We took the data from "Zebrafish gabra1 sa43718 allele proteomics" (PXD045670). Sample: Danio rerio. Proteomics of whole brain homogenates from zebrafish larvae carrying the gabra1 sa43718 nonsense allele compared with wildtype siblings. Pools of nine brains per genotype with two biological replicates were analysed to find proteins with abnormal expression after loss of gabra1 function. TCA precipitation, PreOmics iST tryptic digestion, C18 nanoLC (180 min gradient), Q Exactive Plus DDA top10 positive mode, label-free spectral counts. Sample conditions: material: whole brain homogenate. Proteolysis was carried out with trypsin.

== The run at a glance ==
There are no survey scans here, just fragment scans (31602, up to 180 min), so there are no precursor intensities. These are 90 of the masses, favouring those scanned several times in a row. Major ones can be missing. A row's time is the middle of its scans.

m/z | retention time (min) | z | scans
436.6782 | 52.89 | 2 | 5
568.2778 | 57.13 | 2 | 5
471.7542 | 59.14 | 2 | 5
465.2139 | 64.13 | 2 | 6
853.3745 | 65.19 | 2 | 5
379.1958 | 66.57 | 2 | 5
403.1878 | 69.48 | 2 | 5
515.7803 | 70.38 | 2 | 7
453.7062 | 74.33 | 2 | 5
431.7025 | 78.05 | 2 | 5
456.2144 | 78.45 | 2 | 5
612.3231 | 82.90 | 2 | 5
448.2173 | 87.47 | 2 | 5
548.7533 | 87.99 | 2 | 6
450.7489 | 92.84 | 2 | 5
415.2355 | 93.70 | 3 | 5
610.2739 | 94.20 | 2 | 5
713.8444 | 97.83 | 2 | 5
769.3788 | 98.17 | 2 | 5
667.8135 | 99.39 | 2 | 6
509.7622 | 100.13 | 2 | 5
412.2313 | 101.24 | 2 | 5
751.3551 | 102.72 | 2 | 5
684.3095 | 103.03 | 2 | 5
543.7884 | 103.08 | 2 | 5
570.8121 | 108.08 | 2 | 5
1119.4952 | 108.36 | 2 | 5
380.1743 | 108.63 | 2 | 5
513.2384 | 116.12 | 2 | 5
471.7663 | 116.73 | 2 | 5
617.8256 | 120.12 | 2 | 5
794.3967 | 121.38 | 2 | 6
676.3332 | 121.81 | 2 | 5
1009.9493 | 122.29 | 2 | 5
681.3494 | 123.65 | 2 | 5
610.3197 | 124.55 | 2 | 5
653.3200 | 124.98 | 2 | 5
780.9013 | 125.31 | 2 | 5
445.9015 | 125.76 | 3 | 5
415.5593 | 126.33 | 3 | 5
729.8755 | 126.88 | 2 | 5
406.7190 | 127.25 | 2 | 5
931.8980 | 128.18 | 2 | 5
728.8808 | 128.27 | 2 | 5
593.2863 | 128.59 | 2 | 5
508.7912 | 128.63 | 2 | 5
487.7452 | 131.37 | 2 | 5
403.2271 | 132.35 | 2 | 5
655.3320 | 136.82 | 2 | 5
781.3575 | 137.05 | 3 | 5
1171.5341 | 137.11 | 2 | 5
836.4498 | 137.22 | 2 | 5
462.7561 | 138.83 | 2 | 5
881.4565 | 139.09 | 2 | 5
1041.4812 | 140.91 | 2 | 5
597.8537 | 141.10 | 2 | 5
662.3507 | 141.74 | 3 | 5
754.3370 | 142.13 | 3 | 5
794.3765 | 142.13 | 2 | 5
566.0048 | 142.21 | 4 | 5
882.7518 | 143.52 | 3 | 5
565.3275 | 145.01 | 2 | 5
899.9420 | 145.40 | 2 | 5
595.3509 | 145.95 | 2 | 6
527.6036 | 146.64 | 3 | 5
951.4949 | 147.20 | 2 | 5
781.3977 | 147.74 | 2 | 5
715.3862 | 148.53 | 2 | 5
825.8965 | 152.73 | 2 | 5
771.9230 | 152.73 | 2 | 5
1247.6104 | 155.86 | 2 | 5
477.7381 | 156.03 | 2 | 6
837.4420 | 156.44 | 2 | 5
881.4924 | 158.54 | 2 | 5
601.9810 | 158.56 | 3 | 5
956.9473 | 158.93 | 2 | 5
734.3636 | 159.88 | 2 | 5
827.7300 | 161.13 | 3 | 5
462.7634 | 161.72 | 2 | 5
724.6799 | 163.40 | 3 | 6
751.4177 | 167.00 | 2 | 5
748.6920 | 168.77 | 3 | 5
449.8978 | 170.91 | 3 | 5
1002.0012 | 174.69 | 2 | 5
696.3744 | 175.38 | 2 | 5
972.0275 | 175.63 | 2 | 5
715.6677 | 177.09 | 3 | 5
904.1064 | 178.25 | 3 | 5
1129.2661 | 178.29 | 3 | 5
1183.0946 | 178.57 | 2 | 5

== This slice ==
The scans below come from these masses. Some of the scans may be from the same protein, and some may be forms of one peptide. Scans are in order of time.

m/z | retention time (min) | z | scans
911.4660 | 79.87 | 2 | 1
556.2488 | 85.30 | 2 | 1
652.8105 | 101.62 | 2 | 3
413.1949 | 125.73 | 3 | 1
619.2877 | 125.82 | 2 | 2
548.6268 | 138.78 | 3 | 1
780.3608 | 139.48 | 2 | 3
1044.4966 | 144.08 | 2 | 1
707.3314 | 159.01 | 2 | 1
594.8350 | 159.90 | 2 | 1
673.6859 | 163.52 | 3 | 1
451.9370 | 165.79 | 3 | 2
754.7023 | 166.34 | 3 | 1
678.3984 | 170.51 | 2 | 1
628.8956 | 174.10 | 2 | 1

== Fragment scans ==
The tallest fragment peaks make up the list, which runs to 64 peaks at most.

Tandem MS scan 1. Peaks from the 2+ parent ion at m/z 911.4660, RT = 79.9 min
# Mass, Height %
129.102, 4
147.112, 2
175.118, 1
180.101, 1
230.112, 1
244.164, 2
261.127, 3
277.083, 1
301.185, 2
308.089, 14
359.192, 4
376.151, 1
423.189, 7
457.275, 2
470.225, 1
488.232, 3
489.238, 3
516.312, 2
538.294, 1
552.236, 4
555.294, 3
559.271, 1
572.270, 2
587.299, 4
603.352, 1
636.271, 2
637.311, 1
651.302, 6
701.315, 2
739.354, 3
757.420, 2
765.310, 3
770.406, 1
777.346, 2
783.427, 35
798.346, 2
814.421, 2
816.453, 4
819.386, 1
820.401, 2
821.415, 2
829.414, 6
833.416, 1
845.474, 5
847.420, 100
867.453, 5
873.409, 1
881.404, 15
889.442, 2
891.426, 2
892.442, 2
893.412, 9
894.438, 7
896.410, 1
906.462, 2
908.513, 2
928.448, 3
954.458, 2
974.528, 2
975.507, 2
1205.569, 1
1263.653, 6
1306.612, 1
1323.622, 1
First choice: TKEEAPEEPAAEKPAPK
Estimated probability: 90%
Peak assignments: y1-H2O 129.10, y1 147.11, y2 244.16, b3 359.19, b4-H2O 470.23, b4 488.23, b5 559.27, y9 908.51, y12 1263.65

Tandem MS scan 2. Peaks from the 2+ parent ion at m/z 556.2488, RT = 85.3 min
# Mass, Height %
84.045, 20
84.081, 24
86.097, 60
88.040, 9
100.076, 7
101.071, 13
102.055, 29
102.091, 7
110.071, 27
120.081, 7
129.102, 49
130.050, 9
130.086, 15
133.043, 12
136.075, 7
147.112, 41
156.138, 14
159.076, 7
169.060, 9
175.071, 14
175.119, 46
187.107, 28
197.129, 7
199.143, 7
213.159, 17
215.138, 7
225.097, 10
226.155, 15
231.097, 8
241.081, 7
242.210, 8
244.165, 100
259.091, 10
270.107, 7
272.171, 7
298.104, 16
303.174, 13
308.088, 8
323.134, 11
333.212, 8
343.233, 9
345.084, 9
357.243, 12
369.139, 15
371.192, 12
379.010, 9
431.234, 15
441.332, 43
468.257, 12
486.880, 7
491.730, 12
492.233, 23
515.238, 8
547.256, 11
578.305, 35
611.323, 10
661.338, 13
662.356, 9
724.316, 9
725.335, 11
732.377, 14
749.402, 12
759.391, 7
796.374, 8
First choice: EGEAM(+15.99)FQQR
Estimated probability: 90%
Peak assignments: imm E-H2O 84.05, imm Q 101.07, a1 102.06, imm F 120.08, a2 159.08, b2-H2O 169.06, y1 175.12, b3-H2O 298.10, y2 303.17, b4-H2O 369.14, y3 431.23, y8++ 491.73, y4 578.31, y5-CH4SO 661.34, y5 725.34, y6-CH4SO 732.38, y6 796.37

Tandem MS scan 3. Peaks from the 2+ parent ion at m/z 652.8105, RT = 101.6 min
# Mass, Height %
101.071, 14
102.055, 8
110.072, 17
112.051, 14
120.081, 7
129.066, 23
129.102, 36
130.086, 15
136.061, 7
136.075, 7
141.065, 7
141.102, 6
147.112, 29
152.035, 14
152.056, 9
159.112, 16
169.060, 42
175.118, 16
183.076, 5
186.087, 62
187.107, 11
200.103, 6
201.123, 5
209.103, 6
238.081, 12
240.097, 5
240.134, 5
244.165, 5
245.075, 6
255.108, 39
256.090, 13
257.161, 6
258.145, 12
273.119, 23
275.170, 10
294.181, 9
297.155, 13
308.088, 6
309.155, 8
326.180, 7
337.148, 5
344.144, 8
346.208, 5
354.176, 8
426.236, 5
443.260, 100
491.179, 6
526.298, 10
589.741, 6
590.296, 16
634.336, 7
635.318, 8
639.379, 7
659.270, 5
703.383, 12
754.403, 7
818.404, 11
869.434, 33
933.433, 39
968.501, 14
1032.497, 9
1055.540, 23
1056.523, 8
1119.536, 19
First choice: GQSVDDLM(+15.99)PAQK
Estimated probability: 99%
Peak assignments: imm Q 101.07, y1-H2O 129.10, y1-NH3 130.09, y1 147.11, int(SV-CO) 159.11, b2-NH3 169.06, b2 186.09, int(SV) 187.11, int(AQ) 200.10, b3-H2O 255.11, b3-NH3 256.09, y2-H2O 257.16, y2-NH3 258.15, b3 273.12, y2 275.17, int(PAQ) 297.16, int(DDL) 344.14, y3 346.21, b4-H2O 354.18, y4-NH3 426.24, y4 443.26, int(DDLM(+15.99)) 491.18, y5-CH4SO 526.30, y5 590.30, y6-CH4SO 639.38, y6 703.38, y7-CH4SO 754.40, y7 818.40, y8-CH4SO 869.43, y8 933.43, y9-CH4SO 968.50, y9 1032.50, y10-CH4SO 1055.54, y10 1119.54

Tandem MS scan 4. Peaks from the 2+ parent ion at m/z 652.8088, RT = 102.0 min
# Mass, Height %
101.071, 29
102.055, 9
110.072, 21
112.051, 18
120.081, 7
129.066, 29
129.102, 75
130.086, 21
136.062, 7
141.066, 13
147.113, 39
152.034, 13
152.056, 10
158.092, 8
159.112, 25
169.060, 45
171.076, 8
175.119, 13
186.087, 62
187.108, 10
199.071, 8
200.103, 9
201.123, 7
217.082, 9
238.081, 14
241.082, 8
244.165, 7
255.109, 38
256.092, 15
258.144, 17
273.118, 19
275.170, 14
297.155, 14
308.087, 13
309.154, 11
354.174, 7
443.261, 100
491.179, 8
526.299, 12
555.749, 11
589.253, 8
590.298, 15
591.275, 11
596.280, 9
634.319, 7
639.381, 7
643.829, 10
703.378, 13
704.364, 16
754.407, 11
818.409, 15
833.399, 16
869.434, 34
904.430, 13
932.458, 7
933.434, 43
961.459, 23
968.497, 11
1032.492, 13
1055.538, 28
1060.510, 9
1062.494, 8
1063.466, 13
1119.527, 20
The same precursor as scan 3 and at about the same time. Shared peaks include scan 3's y2, y4, y5, y6, y7, y8, y9 and y10.
First choice: GQSVDDLM(+15.99)PAQK
Estimated probability: 99%
Peak assignments: imm Q 101.07, y1-H2O 129.10, y1-NH3 130.09, y1 147.11, a2 158.09, int(SV-CO) 159.11, b2-NH3 169.06, b2 186.09, int(SV) 187.11, int(AQ) 200.10, b3-H2O 255.11, b3-NH3 256.09, y2-NH3 258.14, b3 273.12, y2 275.17, int(PAQ) 297.16, b4-H2O 354.17, y4 443.26, int(DDLM(+15.99)) 491.18, y5-CH4SO 526.30, y5 590.30, y6-CH4SO 639.38, y6 703.38, y7-CH4SO 754.41, y7 818.41, y8-CH4SO 869.43, y8 933.43, y9 1032.49, y10-CH4SO 1055.54, y10 1119.53

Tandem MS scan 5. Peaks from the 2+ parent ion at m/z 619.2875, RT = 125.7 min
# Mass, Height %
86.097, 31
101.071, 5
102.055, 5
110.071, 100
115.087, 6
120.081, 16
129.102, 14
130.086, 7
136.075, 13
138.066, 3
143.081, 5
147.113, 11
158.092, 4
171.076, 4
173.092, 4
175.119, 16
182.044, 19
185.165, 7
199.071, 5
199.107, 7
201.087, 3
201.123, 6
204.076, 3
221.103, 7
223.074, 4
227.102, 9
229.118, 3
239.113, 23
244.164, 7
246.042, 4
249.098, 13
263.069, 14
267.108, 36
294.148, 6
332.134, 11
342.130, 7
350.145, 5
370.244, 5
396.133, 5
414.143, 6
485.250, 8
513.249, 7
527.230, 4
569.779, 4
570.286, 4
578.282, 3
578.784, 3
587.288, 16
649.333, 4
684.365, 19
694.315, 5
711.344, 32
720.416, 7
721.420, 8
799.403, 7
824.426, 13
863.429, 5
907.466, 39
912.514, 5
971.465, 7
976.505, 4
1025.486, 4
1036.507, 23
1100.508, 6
First choice: HEM(+15.99)LPEFYR
Estimated probability: 99%
Peak assignments: imm L/I 86.10, imm E 102.06, imm H 110.07, imm F 120.08, imm Y 136.08, y1-NH3 158.09, y1 175.12, int(PE-CO) 199.11, int(PE) 227.10, a2 239.11, b2-H2O 249.10, b2 267.11, b3-CH4SO 350.15, b3-H2O 396.13, b3 414.14, y3 485.25, b4 527.23, p-CH4SO++ 587.29, y5-NH3 694.32, y5 711.34, y6 824.43, y7-CH4SO 907.47, y7 971.47, y8-CH4SO 1036.51, y8 1100.51

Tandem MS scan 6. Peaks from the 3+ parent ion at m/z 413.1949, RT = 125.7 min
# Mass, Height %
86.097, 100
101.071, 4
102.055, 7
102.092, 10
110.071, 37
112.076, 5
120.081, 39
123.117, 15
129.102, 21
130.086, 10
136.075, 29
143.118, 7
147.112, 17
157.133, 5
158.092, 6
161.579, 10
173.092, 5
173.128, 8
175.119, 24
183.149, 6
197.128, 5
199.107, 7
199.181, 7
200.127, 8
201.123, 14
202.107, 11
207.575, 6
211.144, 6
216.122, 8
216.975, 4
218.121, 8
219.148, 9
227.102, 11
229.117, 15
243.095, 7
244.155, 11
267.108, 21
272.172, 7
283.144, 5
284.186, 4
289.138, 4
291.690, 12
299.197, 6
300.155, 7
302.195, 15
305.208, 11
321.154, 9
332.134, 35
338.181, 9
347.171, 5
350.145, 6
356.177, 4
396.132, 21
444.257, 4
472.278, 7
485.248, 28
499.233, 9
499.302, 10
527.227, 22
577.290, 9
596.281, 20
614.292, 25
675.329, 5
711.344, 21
The same neutral mass as scan 5, in a different charge state and at about the same time. Recurring here: that scan's b2, b4, y1, y3 and y5.
First choice: HEM(+15.99)LPEFYR
Estimated probability: 99%
Peak assignments: imm L/I 86.10, imm E 102.06, imm H 110.07, imm F 120.08, imm Y 136.08, y1-NH3 158.09, y1 175.12, int(LP-CO) 183.15, int(PE-CO) 199.11, b3++ 207.58, int(LP) 211.14, int(PE) 227.10, b2 267.11, y2-NH3 321.15, y2 338.18, y5-H2O++ 347.17, b3-CH4SO 350.15, y5++ 356.18, b3-H2O 396.13, y3 485.25, a4 499.23, b4 527.23, y4-H2O 596.28, y4 614.29, y5 711.34

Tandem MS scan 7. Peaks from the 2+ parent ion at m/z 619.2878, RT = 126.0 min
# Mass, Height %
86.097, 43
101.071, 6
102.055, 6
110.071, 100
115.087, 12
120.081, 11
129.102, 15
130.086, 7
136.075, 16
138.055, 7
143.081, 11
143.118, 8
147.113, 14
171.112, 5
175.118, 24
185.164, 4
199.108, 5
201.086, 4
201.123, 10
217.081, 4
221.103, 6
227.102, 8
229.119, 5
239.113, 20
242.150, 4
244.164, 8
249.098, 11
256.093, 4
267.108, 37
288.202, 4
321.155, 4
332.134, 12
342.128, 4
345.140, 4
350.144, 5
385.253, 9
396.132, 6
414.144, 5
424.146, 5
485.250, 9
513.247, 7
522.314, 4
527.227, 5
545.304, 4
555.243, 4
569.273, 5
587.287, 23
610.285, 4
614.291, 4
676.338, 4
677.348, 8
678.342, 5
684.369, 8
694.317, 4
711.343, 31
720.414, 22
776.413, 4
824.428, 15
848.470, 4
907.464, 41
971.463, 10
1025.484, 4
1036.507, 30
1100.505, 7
The same precursor as scan 5 and at about the same time. Recurring here: that scan's b3, b4, y1, y3, y5, y6, y7 and y8.
First choice: HEM(+15.99)LPEFYR
Estimated probability: 99%
Peak assignments: imm L/I 86.10, imm E 102.06, imm H 110.07, imm F 120.08, imm Y 136.08, y1 175.12, int(PE-CO) 199.11, int(PE) 227.10, a2 239.11, b2-H2O 249.10, b2 267.11, y2-NH3 321.16, b3-CH4SO 350.14, b3-H2O 396.13, b3 414.14, y3 485.25, b4 527.23, p-CH4SO++ 587.29, p-H2O++ 610.29, y4 614.29, y5-NH3 694.32, y5 711.34, y6 824.43, y7-CH4SO 907.46, y7 971.46, y8-CH4SO 1036.51, y8 1100.51
Probably co-isolated: AASDIAM(+15.99)TDLQPTHPIR, charge 3, m/z 618.31; its peaks: b2 143.08, y2 288.20, b4 345.14, y3 385.25, y4 522.31, y6 720.41, y7 848.47

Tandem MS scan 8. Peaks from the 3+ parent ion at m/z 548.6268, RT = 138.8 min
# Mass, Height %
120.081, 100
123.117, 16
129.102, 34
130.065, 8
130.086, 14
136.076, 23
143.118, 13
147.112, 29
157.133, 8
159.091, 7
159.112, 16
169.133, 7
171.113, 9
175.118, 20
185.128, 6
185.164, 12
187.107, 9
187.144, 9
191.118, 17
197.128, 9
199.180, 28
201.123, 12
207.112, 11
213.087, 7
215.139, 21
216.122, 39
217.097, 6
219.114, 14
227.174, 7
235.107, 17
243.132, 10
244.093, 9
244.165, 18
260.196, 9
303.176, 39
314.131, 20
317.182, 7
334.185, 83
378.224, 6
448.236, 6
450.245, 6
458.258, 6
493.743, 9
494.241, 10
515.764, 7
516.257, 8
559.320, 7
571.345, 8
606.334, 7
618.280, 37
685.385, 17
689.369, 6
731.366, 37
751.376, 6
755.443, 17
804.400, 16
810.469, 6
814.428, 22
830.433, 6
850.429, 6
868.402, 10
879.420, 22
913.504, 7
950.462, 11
First choice: KITDINEVIAEDQR
Estimated probability: 99%
Peak assignments: y1 175.12, y2 303.18, b4 458.26, b5 571.35, y5 618.28, b6 685.39, y6 731.37, b7 814.43, y7 830.43, b8 913.50

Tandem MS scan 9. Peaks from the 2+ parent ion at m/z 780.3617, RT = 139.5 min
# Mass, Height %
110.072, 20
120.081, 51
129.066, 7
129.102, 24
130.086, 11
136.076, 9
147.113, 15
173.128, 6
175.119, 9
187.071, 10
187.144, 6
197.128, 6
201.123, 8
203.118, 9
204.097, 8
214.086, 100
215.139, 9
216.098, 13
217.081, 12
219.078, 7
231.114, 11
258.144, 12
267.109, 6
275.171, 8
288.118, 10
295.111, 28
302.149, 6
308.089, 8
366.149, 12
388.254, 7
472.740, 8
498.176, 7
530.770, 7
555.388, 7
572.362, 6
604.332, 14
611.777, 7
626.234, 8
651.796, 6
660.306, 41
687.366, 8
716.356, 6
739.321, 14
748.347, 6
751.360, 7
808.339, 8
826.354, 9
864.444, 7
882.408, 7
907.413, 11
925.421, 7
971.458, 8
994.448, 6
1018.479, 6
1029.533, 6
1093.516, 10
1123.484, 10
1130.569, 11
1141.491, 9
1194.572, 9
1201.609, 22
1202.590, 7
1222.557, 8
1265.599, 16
First choice: FM(+15.99)ATNDLM(+15.99)SELQK
Estimated probability: 99%
Peak assignments: imm F 120.08, y1-H2O 129.10, y1-NH3 130.09, y1 147.11, b2-CH4SO 231.11, y2-NH3 258.14, y2 275.17, b2 295.11, b3-CH4SO 302.15, b3 366.15, y3 388.25, y5 604.33, y6-CH4SO 687.37, y6 751.36, y7 864.44, y9 1093.52, y10-CH4SO 1130.57, y10 1194.57, y11-CH4SO 1201.61, y11 1265.60

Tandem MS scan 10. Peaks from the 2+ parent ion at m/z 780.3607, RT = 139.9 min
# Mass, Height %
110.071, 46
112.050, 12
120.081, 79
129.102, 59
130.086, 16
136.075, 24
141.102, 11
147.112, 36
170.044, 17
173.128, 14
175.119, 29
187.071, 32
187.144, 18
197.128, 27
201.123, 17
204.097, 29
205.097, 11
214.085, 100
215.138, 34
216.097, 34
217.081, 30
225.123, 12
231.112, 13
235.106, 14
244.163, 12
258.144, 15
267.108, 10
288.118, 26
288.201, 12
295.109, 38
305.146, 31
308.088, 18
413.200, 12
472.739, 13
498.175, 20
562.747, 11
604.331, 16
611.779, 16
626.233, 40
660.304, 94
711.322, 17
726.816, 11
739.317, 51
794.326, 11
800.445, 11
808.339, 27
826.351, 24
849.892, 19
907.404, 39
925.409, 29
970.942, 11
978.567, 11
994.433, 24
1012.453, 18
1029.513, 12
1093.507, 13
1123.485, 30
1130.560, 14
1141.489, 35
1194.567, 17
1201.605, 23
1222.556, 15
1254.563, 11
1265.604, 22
Same precursor as scan 9 and at about the same time. The peaks in common include that scan's b2, y1, y5, y9, y10 and y11.
First choice: FM(+15.99)ATNDLM(+15.99)SELQK
Estimated probability: 90%
Peak assignments: imm F 120.08, y1-H2O 129.10, y1-NH3 130.09, y1 147.11, b2-CH4SO 231.11, y2-NH3 258.14, b2 295.11, y5 604.33, y7-CH4SO 800.45, y9-CH4SO 1029.51, y9 1093.51, y10-CH4SO 1130.56, y10 1194.57, y11-CH4SO 1201.61, y11 1265.60

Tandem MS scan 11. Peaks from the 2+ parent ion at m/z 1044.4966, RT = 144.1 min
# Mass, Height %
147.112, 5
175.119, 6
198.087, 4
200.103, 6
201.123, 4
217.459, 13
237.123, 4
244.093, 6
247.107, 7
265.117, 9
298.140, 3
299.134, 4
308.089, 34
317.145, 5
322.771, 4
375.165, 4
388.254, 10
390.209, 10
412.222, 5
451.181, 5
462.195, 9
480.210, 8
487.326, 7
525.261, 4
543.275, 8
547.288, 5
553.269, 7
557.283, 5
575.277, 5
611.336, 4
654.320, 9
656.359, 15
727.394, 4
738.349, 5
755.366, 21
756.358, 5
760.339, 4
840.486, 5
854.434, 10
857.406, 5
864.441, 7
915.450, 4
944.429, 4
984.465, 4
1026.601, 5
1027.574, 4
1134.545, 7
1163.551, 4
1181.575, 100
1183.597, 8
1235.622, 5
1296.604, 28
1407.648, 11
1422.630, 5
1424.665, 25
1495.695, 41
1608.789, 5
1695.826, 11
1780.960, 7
First choice: YTQSLAQDPTEVTTYTNR
Estimated probability: 99%
Peak assignments: y1 175.12, int(AQ) 200.10, int(SL) 201.12, a2 237.12, int(QD) 244.09, b2-H2O 247.11, b2 265.12, int(TQS-H2O) 299.13, int(TQS) 317.15, b3-H2O 375.17, y3 390.21, b4-H2O 462.20, b4 480.21, y4 553.27, b5-H2O 575.28, y5 654.32, y6 755.37, y7 854.43, y10 1181.58, y11 1296.60, y12-NH3 1407.65, y12 1424.67, y13 1495.70, y14 1608.79, y15 1695.83

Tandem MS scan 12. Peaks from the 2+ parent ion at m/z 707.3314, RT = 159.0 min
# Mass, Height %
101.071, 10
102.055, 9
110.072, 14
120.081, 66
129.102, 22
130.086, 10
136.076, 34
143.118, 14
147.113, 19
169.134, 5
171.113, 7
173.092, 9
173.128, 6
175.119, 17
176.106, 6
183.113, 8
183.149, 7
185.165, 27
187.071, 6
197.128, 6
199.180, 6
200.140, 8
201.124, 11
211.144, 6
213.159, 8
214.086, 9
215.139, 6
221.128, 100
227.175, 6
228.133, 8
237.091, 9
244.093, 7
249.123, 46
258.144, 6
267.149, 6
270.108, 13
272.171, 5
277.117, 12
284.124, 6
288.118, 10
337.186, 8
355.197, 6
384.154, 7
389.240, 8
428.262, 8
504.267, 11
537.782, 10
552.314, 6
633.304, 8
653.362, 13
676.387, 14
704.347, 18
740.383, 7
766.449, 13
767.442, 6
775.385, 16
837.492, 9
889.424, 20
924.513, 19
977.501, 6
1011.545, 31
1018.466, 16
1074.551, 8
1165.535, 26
First choice: TFFENAAEDLEK
Estimated probability: 99%
Peak assignments: imm E 102.06, imm F 120.08, y1-H2O 129.10, y1-NH3 130.09, y1 147.11, a2 221.13, int(EN) 244.09, b2 249.12, y2-H2O 258.14, int(FE) 277.12, y3 389.24, y4 504.27, y5 633.30, y6 704.35, y7 775.39, y8 889.42, y9 1018.47, y10 1165.54
Probably co-isolated: EGTLSSALTYTLR, charge 2, m/z 706.38; its peaks: y1 175.12, b2 187.07, b3 288.12, y4 552.31, y5 653.36, y6 766.45, y8 924.51, y9 1011.55

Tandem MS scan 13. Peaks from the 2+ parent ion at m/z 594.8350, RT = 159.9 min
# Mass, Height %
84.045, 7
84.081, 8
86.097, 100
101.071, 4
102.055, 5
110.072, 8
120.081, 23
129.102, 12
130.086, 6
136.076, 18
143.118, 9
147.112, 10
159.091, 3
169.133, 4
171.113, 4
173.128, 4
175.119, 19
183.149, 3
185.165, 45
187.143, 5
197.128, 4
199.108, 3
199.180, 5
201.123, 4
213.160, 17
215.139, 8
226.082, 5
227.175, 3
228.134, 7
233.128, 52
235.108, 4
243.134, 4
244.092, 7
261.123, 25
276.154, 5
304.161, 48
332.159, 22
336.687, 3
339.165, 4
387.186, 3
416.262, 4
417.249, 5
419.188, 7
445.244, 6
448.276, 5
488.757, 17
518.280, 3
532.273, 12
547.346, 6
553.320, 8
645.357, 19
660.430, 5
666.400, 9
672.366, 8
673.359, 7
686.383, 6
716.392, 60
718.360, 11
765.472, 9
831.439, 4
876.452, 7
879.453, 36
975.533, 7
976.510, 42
First choice: LVPYALLDER
Estimated probability: 99%
Peak assignments: imm E-H2O 84.05, imm L/I 86.10, imm E 102.06, imm Y 136.08, int(VP-CO) 169.13, y1 175.12, a2 185.17, int(VP) 197.13, int(LL-CO) 199.18, b2 213.16, int(LL) 227.18, int(PY-CO) 233.13, int(YA) 235.11, int(PY) 261.12, y2 304.16, int(PYA) 332.16, y3 419.19, int(PYAL) 445.24, y8++ 488.76, y4 532.27, y5 645.36, int(PYALLD) 673.36, y6 716.39, y7 879.45, y8 976.51

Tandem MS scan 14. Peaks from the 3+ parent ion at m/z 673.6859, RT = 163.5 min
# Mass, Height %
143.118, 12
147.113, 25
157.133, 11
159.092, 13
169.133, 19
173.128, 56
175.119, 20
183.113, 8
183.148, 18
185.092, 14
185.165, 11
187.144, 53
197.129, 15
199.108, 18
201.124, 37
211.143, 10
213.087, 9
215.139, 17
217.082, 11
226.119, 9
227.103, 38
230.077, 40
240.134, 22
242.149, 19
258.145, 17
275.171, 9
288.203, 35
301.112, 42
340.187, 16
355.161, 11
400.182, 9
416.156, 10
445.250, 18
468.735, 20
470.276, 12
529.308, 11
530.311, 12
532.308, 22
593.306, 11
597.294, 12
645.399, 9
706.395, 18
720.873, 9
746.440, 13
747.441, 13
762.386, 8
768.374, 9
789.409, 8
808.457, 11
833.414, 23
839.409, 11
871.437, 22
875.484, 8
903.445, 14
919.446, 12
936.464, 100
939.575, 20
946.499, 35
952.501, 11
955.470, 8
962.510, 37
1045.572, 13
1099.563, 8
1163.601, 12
First choice: TVLQIDWNIPAAHDGVNR
Estimated probability: 90%
Peak assignments: imm W 159.09, a2 173.13, y1 175.12, b2-H2O 183.11, b2 201.12, int(PAA) 240.13, int(DWN) 416.16, y4 445.25, y9++ 468.74, y7 768.37, y8 839.41, y9-NH3 919.45, y9 936.46, y11 1163.60
Probably co-isolated: EKPELEQTVSETLSGLQK, charge 3, m/z 672.69; its peaks: y1 147.11, b2 258.15, y2 275.17, y5 532.31, y7 746.44, y8 875.48, b8 955.47, y9 962.51

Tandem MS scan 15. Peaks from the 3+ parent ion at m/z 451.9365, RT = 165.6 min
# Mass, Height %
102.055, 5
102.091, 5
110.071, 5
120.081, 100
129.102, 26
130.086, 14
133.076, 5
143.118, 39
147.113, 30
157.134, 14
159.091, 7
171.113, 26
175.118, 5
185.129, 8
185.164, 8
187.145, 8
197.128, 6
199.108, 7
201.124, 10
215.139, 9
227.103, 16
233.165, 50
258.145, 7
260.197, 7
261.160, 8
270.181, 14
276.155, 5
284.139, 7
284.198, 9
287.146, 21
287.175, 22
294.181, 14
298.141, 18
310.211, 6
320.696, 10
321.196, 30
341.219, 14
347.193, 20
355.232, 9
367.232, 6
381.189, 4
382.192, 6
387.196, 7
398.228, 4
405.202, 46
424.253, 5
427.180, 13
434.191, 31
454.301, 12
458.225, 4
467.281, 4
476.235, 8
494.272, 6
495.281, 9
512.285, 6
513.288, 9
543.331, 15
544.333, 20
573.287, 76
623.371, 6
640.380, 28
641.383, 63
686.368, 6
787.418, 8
First choice: AVVALLTIPEAEK
Estimated probability: 99%
Peak assignments: imm E 102.06, y1-H2O 129.10, y1-NH3 130.09, a2 143.12, y1 147.11, b2 171.11, y2-H2O 258.15, b3 270.18, y2 276.16, int(VAL) 284.20, y5++ 287.15, int(PEA) 298.14, b4 341.22, y3 347.19, int(PEAE) 427.18, b5 454.30, y4-H2O 458.23, y4 476.24, y5 573.29, y6 686.37, y7 787.42

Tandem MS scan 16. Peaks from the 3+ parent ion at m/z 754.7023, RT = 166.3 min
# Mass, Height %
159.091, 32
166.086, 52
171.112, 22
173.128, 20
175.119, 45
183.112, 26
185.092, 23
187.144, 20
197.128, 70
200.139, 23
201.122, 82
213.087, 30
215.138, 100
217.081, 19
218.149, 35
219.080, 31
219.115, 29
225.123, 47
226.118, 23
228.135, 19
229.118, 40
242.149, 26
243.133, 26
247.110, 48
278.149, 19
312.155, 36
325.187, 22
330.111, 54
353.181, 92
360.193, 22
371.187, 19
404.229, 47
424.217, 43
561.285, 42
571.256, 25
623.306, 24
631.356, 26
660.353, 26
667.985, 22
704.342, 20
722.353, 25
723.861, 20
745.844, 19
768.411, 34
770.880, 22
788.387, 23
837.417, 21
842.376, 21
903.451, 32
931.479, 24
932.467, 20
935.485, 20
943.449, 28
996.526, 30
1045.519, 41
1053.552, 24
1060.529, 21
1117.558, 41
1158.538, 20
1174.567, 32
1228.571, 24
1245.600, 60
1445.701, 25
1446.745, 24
First choice: ELQAM(+15.99)VETVAENYHNIWAK
Estimated probability: 99%
Peak assignments: imm W 159.09, int(VA) 171.11, y2-H2O 200.14, y2-NH3 201.12, a2 215.14, y2 218.15, int(AM(+15.99)) 219.08, int(M(+15.99)V-CO) 219.12, b2-H2O 225.12, int(NI) 228.14, int(VE) 229.12, int(LQ) 242.15, b2 243.13, int(M(+15.99)V) 247.11, b3-H2O 353.18, b3 371.19, y3 404.23, b4-H2O 424.22, b5-H2O 571.26, y10++ 623.31, y5 631.36, y6 768.41, y14++ 837.42, y7 931.48, y8 1045.52, y9 1174.57, y10-NH3 1228.57, y10 1245.60, y12 1445.70

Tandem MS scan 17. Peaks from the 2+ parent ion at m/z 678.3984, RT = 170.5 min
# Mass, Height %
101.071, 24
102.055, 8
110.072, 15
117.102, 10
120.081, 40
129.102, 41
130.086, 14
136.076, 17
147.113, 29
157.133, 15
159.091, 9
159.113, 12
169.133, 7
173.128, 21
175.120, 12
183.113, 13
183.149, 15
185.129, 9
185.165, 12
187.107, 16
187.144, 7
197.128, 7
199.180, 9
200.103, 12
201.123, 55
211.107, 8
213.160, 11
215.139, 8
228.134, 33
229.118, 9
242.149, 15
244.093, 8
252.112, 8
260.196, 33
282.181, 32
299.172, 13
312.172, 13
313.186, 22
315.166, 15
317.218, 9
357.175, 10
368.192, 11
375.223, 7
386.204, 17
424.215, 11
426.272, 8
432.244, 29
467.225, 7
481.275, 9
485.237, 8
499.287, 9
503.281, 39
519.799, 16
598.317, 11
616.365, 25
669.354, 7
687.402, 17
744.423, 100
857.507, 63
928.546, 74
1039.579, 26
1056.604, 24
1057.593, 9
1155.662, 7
First choice: LSVQALGALAGDLK
Estimated probability: 99%
Peak assignments: imm Q 101.07, y1-H2O 129.10, y1-NH3 130.09, y1 147.11, int(AL-CO) 157.13, int(SV-CO) 159.11, a2 173.13, b2-H2O 183.11, int(AL) 185.13, int(SV) 187.11, int(QA) 200.10, b2 201.12, int(VQ) 228.13, int(DL) 229.12, int(ALG) 242.15, int(AGD) 244.09, y2 260.20, b3-H2O 282.18, int(VQA) 299.17, int(QAL) 313.19, int(SVQ) 315.17, int(LAGD) 357.18, y3 375.22, int(SVQA) 386.20, y4 432.24, b5-H2O 481.28, b5 499.29, y5 503.28, y11-H2O++ 519.80, y6 616.37, y7 687.40, y8 744.42, y9 857.51, y10 928.55, y11-NH3 1039.58, y11 1056.60, y12 1155.66

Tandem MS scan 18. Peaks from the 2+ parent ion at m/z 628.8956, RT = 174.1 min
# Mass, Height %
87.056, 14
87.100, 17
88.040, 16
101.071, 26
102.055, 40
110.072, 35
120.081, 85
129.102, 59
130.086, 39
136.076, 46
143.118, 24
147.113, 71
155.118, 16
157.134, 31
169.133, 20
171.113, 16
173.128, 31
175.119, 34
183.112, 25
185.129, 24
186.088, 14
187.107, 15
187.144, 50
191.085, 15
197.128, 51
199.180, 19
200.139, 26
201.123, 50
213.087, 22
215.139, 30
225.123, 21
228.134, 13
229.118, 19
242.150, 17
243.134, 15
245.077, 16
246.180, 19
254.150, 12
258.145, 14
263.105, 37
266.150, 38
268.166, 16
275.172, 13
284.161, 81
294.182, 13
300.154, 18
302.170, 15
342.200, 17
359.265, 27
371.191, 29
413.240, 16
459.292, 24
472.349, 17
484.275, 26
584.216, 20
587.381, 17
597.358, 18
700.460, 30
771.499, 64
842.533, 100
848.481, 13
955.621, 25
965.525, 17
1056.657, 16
First choice: LSTLAALDILVK
Estimated probability: 99%
Peak assignments: imm D 88.04, y1-H2O 129.10, y1-NH3 130.09, y1 147.11, a2 173.13, b2-H2O 183.11, b2 201.12, y2 246.18, b3-H2O 284.16, int(ALD) 300.15, b3 302.17, int(LDI) 342.20, y3 359.27, int(AALD) 371.19, int(ALDI) 413.24, y4 472.35, y5 587.38, y6 700.46, y7 771.50, y8 842.53, y9 955.62, y10 1056.66

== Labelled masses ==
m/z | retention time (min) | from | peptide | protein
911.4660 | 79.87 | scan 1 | TKEEAPEEPAAEKPAPK | ryr3
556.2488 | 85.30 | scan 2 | EGEAM(+15.99)FQQR | ryr3
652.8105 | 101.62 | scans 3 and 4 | GQSVDDLM(+15.99)PAQK | ckba
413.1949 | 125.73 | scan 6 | HEM(+15.99)LPEFYR | cand1
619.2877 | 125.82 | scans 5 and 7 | HEM(+15.99)LPEFYR | cand1
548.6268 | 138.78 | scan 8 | KITDINEVIAEDQR | ryr3
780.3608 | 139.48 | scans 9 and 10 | FM(+15.99)ATNDLM(+15.99)SELQK | cand1
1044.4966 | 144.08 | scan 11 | YTQSLAQDPTEVTTYTNR | tomm34
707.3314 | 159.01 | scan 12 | TFFENAAEDLEK | ryr3
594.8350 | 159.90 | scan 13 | LVPYALLDER | ryr3
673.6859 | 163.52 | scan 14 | TVLQIDWNIPAAHDGVNR | tomm34
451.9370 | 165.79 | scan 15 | AVVALLTIPEAEK | cand1
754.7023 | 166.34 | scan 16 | ELQAM(+15.99)VETVAENYHNIWAK | ryr3
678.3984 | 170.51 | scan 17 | LSVQALGALAGDLK | ckba
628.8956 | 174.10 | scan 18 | LSTLAALDILVK | cand1

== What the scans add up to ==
- Scans 1, 2, 8, 12, 13 and 16: 6 peptides of Ryanodine receptor 3 isoform X1 (ryr3, A0A8M3ALN1). These scans cover residues 1022-1031, 1304-1317, 2701-2709, 2740-2758, 2964-2975 and 4351-4367 of its 4863 residues.
- Scans 3, 4 and 17: 2 peptides of Creatine kinase, brain a isoform X2 (ckba, A0AC58H1L3). These scans cover residues 157-170 and 370-381 of its 381 residues.
- Scans 5, 6, 7, 9, 10, 15 and 18: 4 peptides of Cullin-associated NEDD8-dissociated protein 1 (cand1, Q802V5). These scans cover residues 24-36, 365-373, 668-679 and 1179-1191 of its 1230 residues.
- Scans 11 and 14: 2 peptides of Mitochondrial import receptor subunit TOM34 (tomm34, Q6ZM24). These scans cover residues 111-128 and 213-230 of its 305 residues.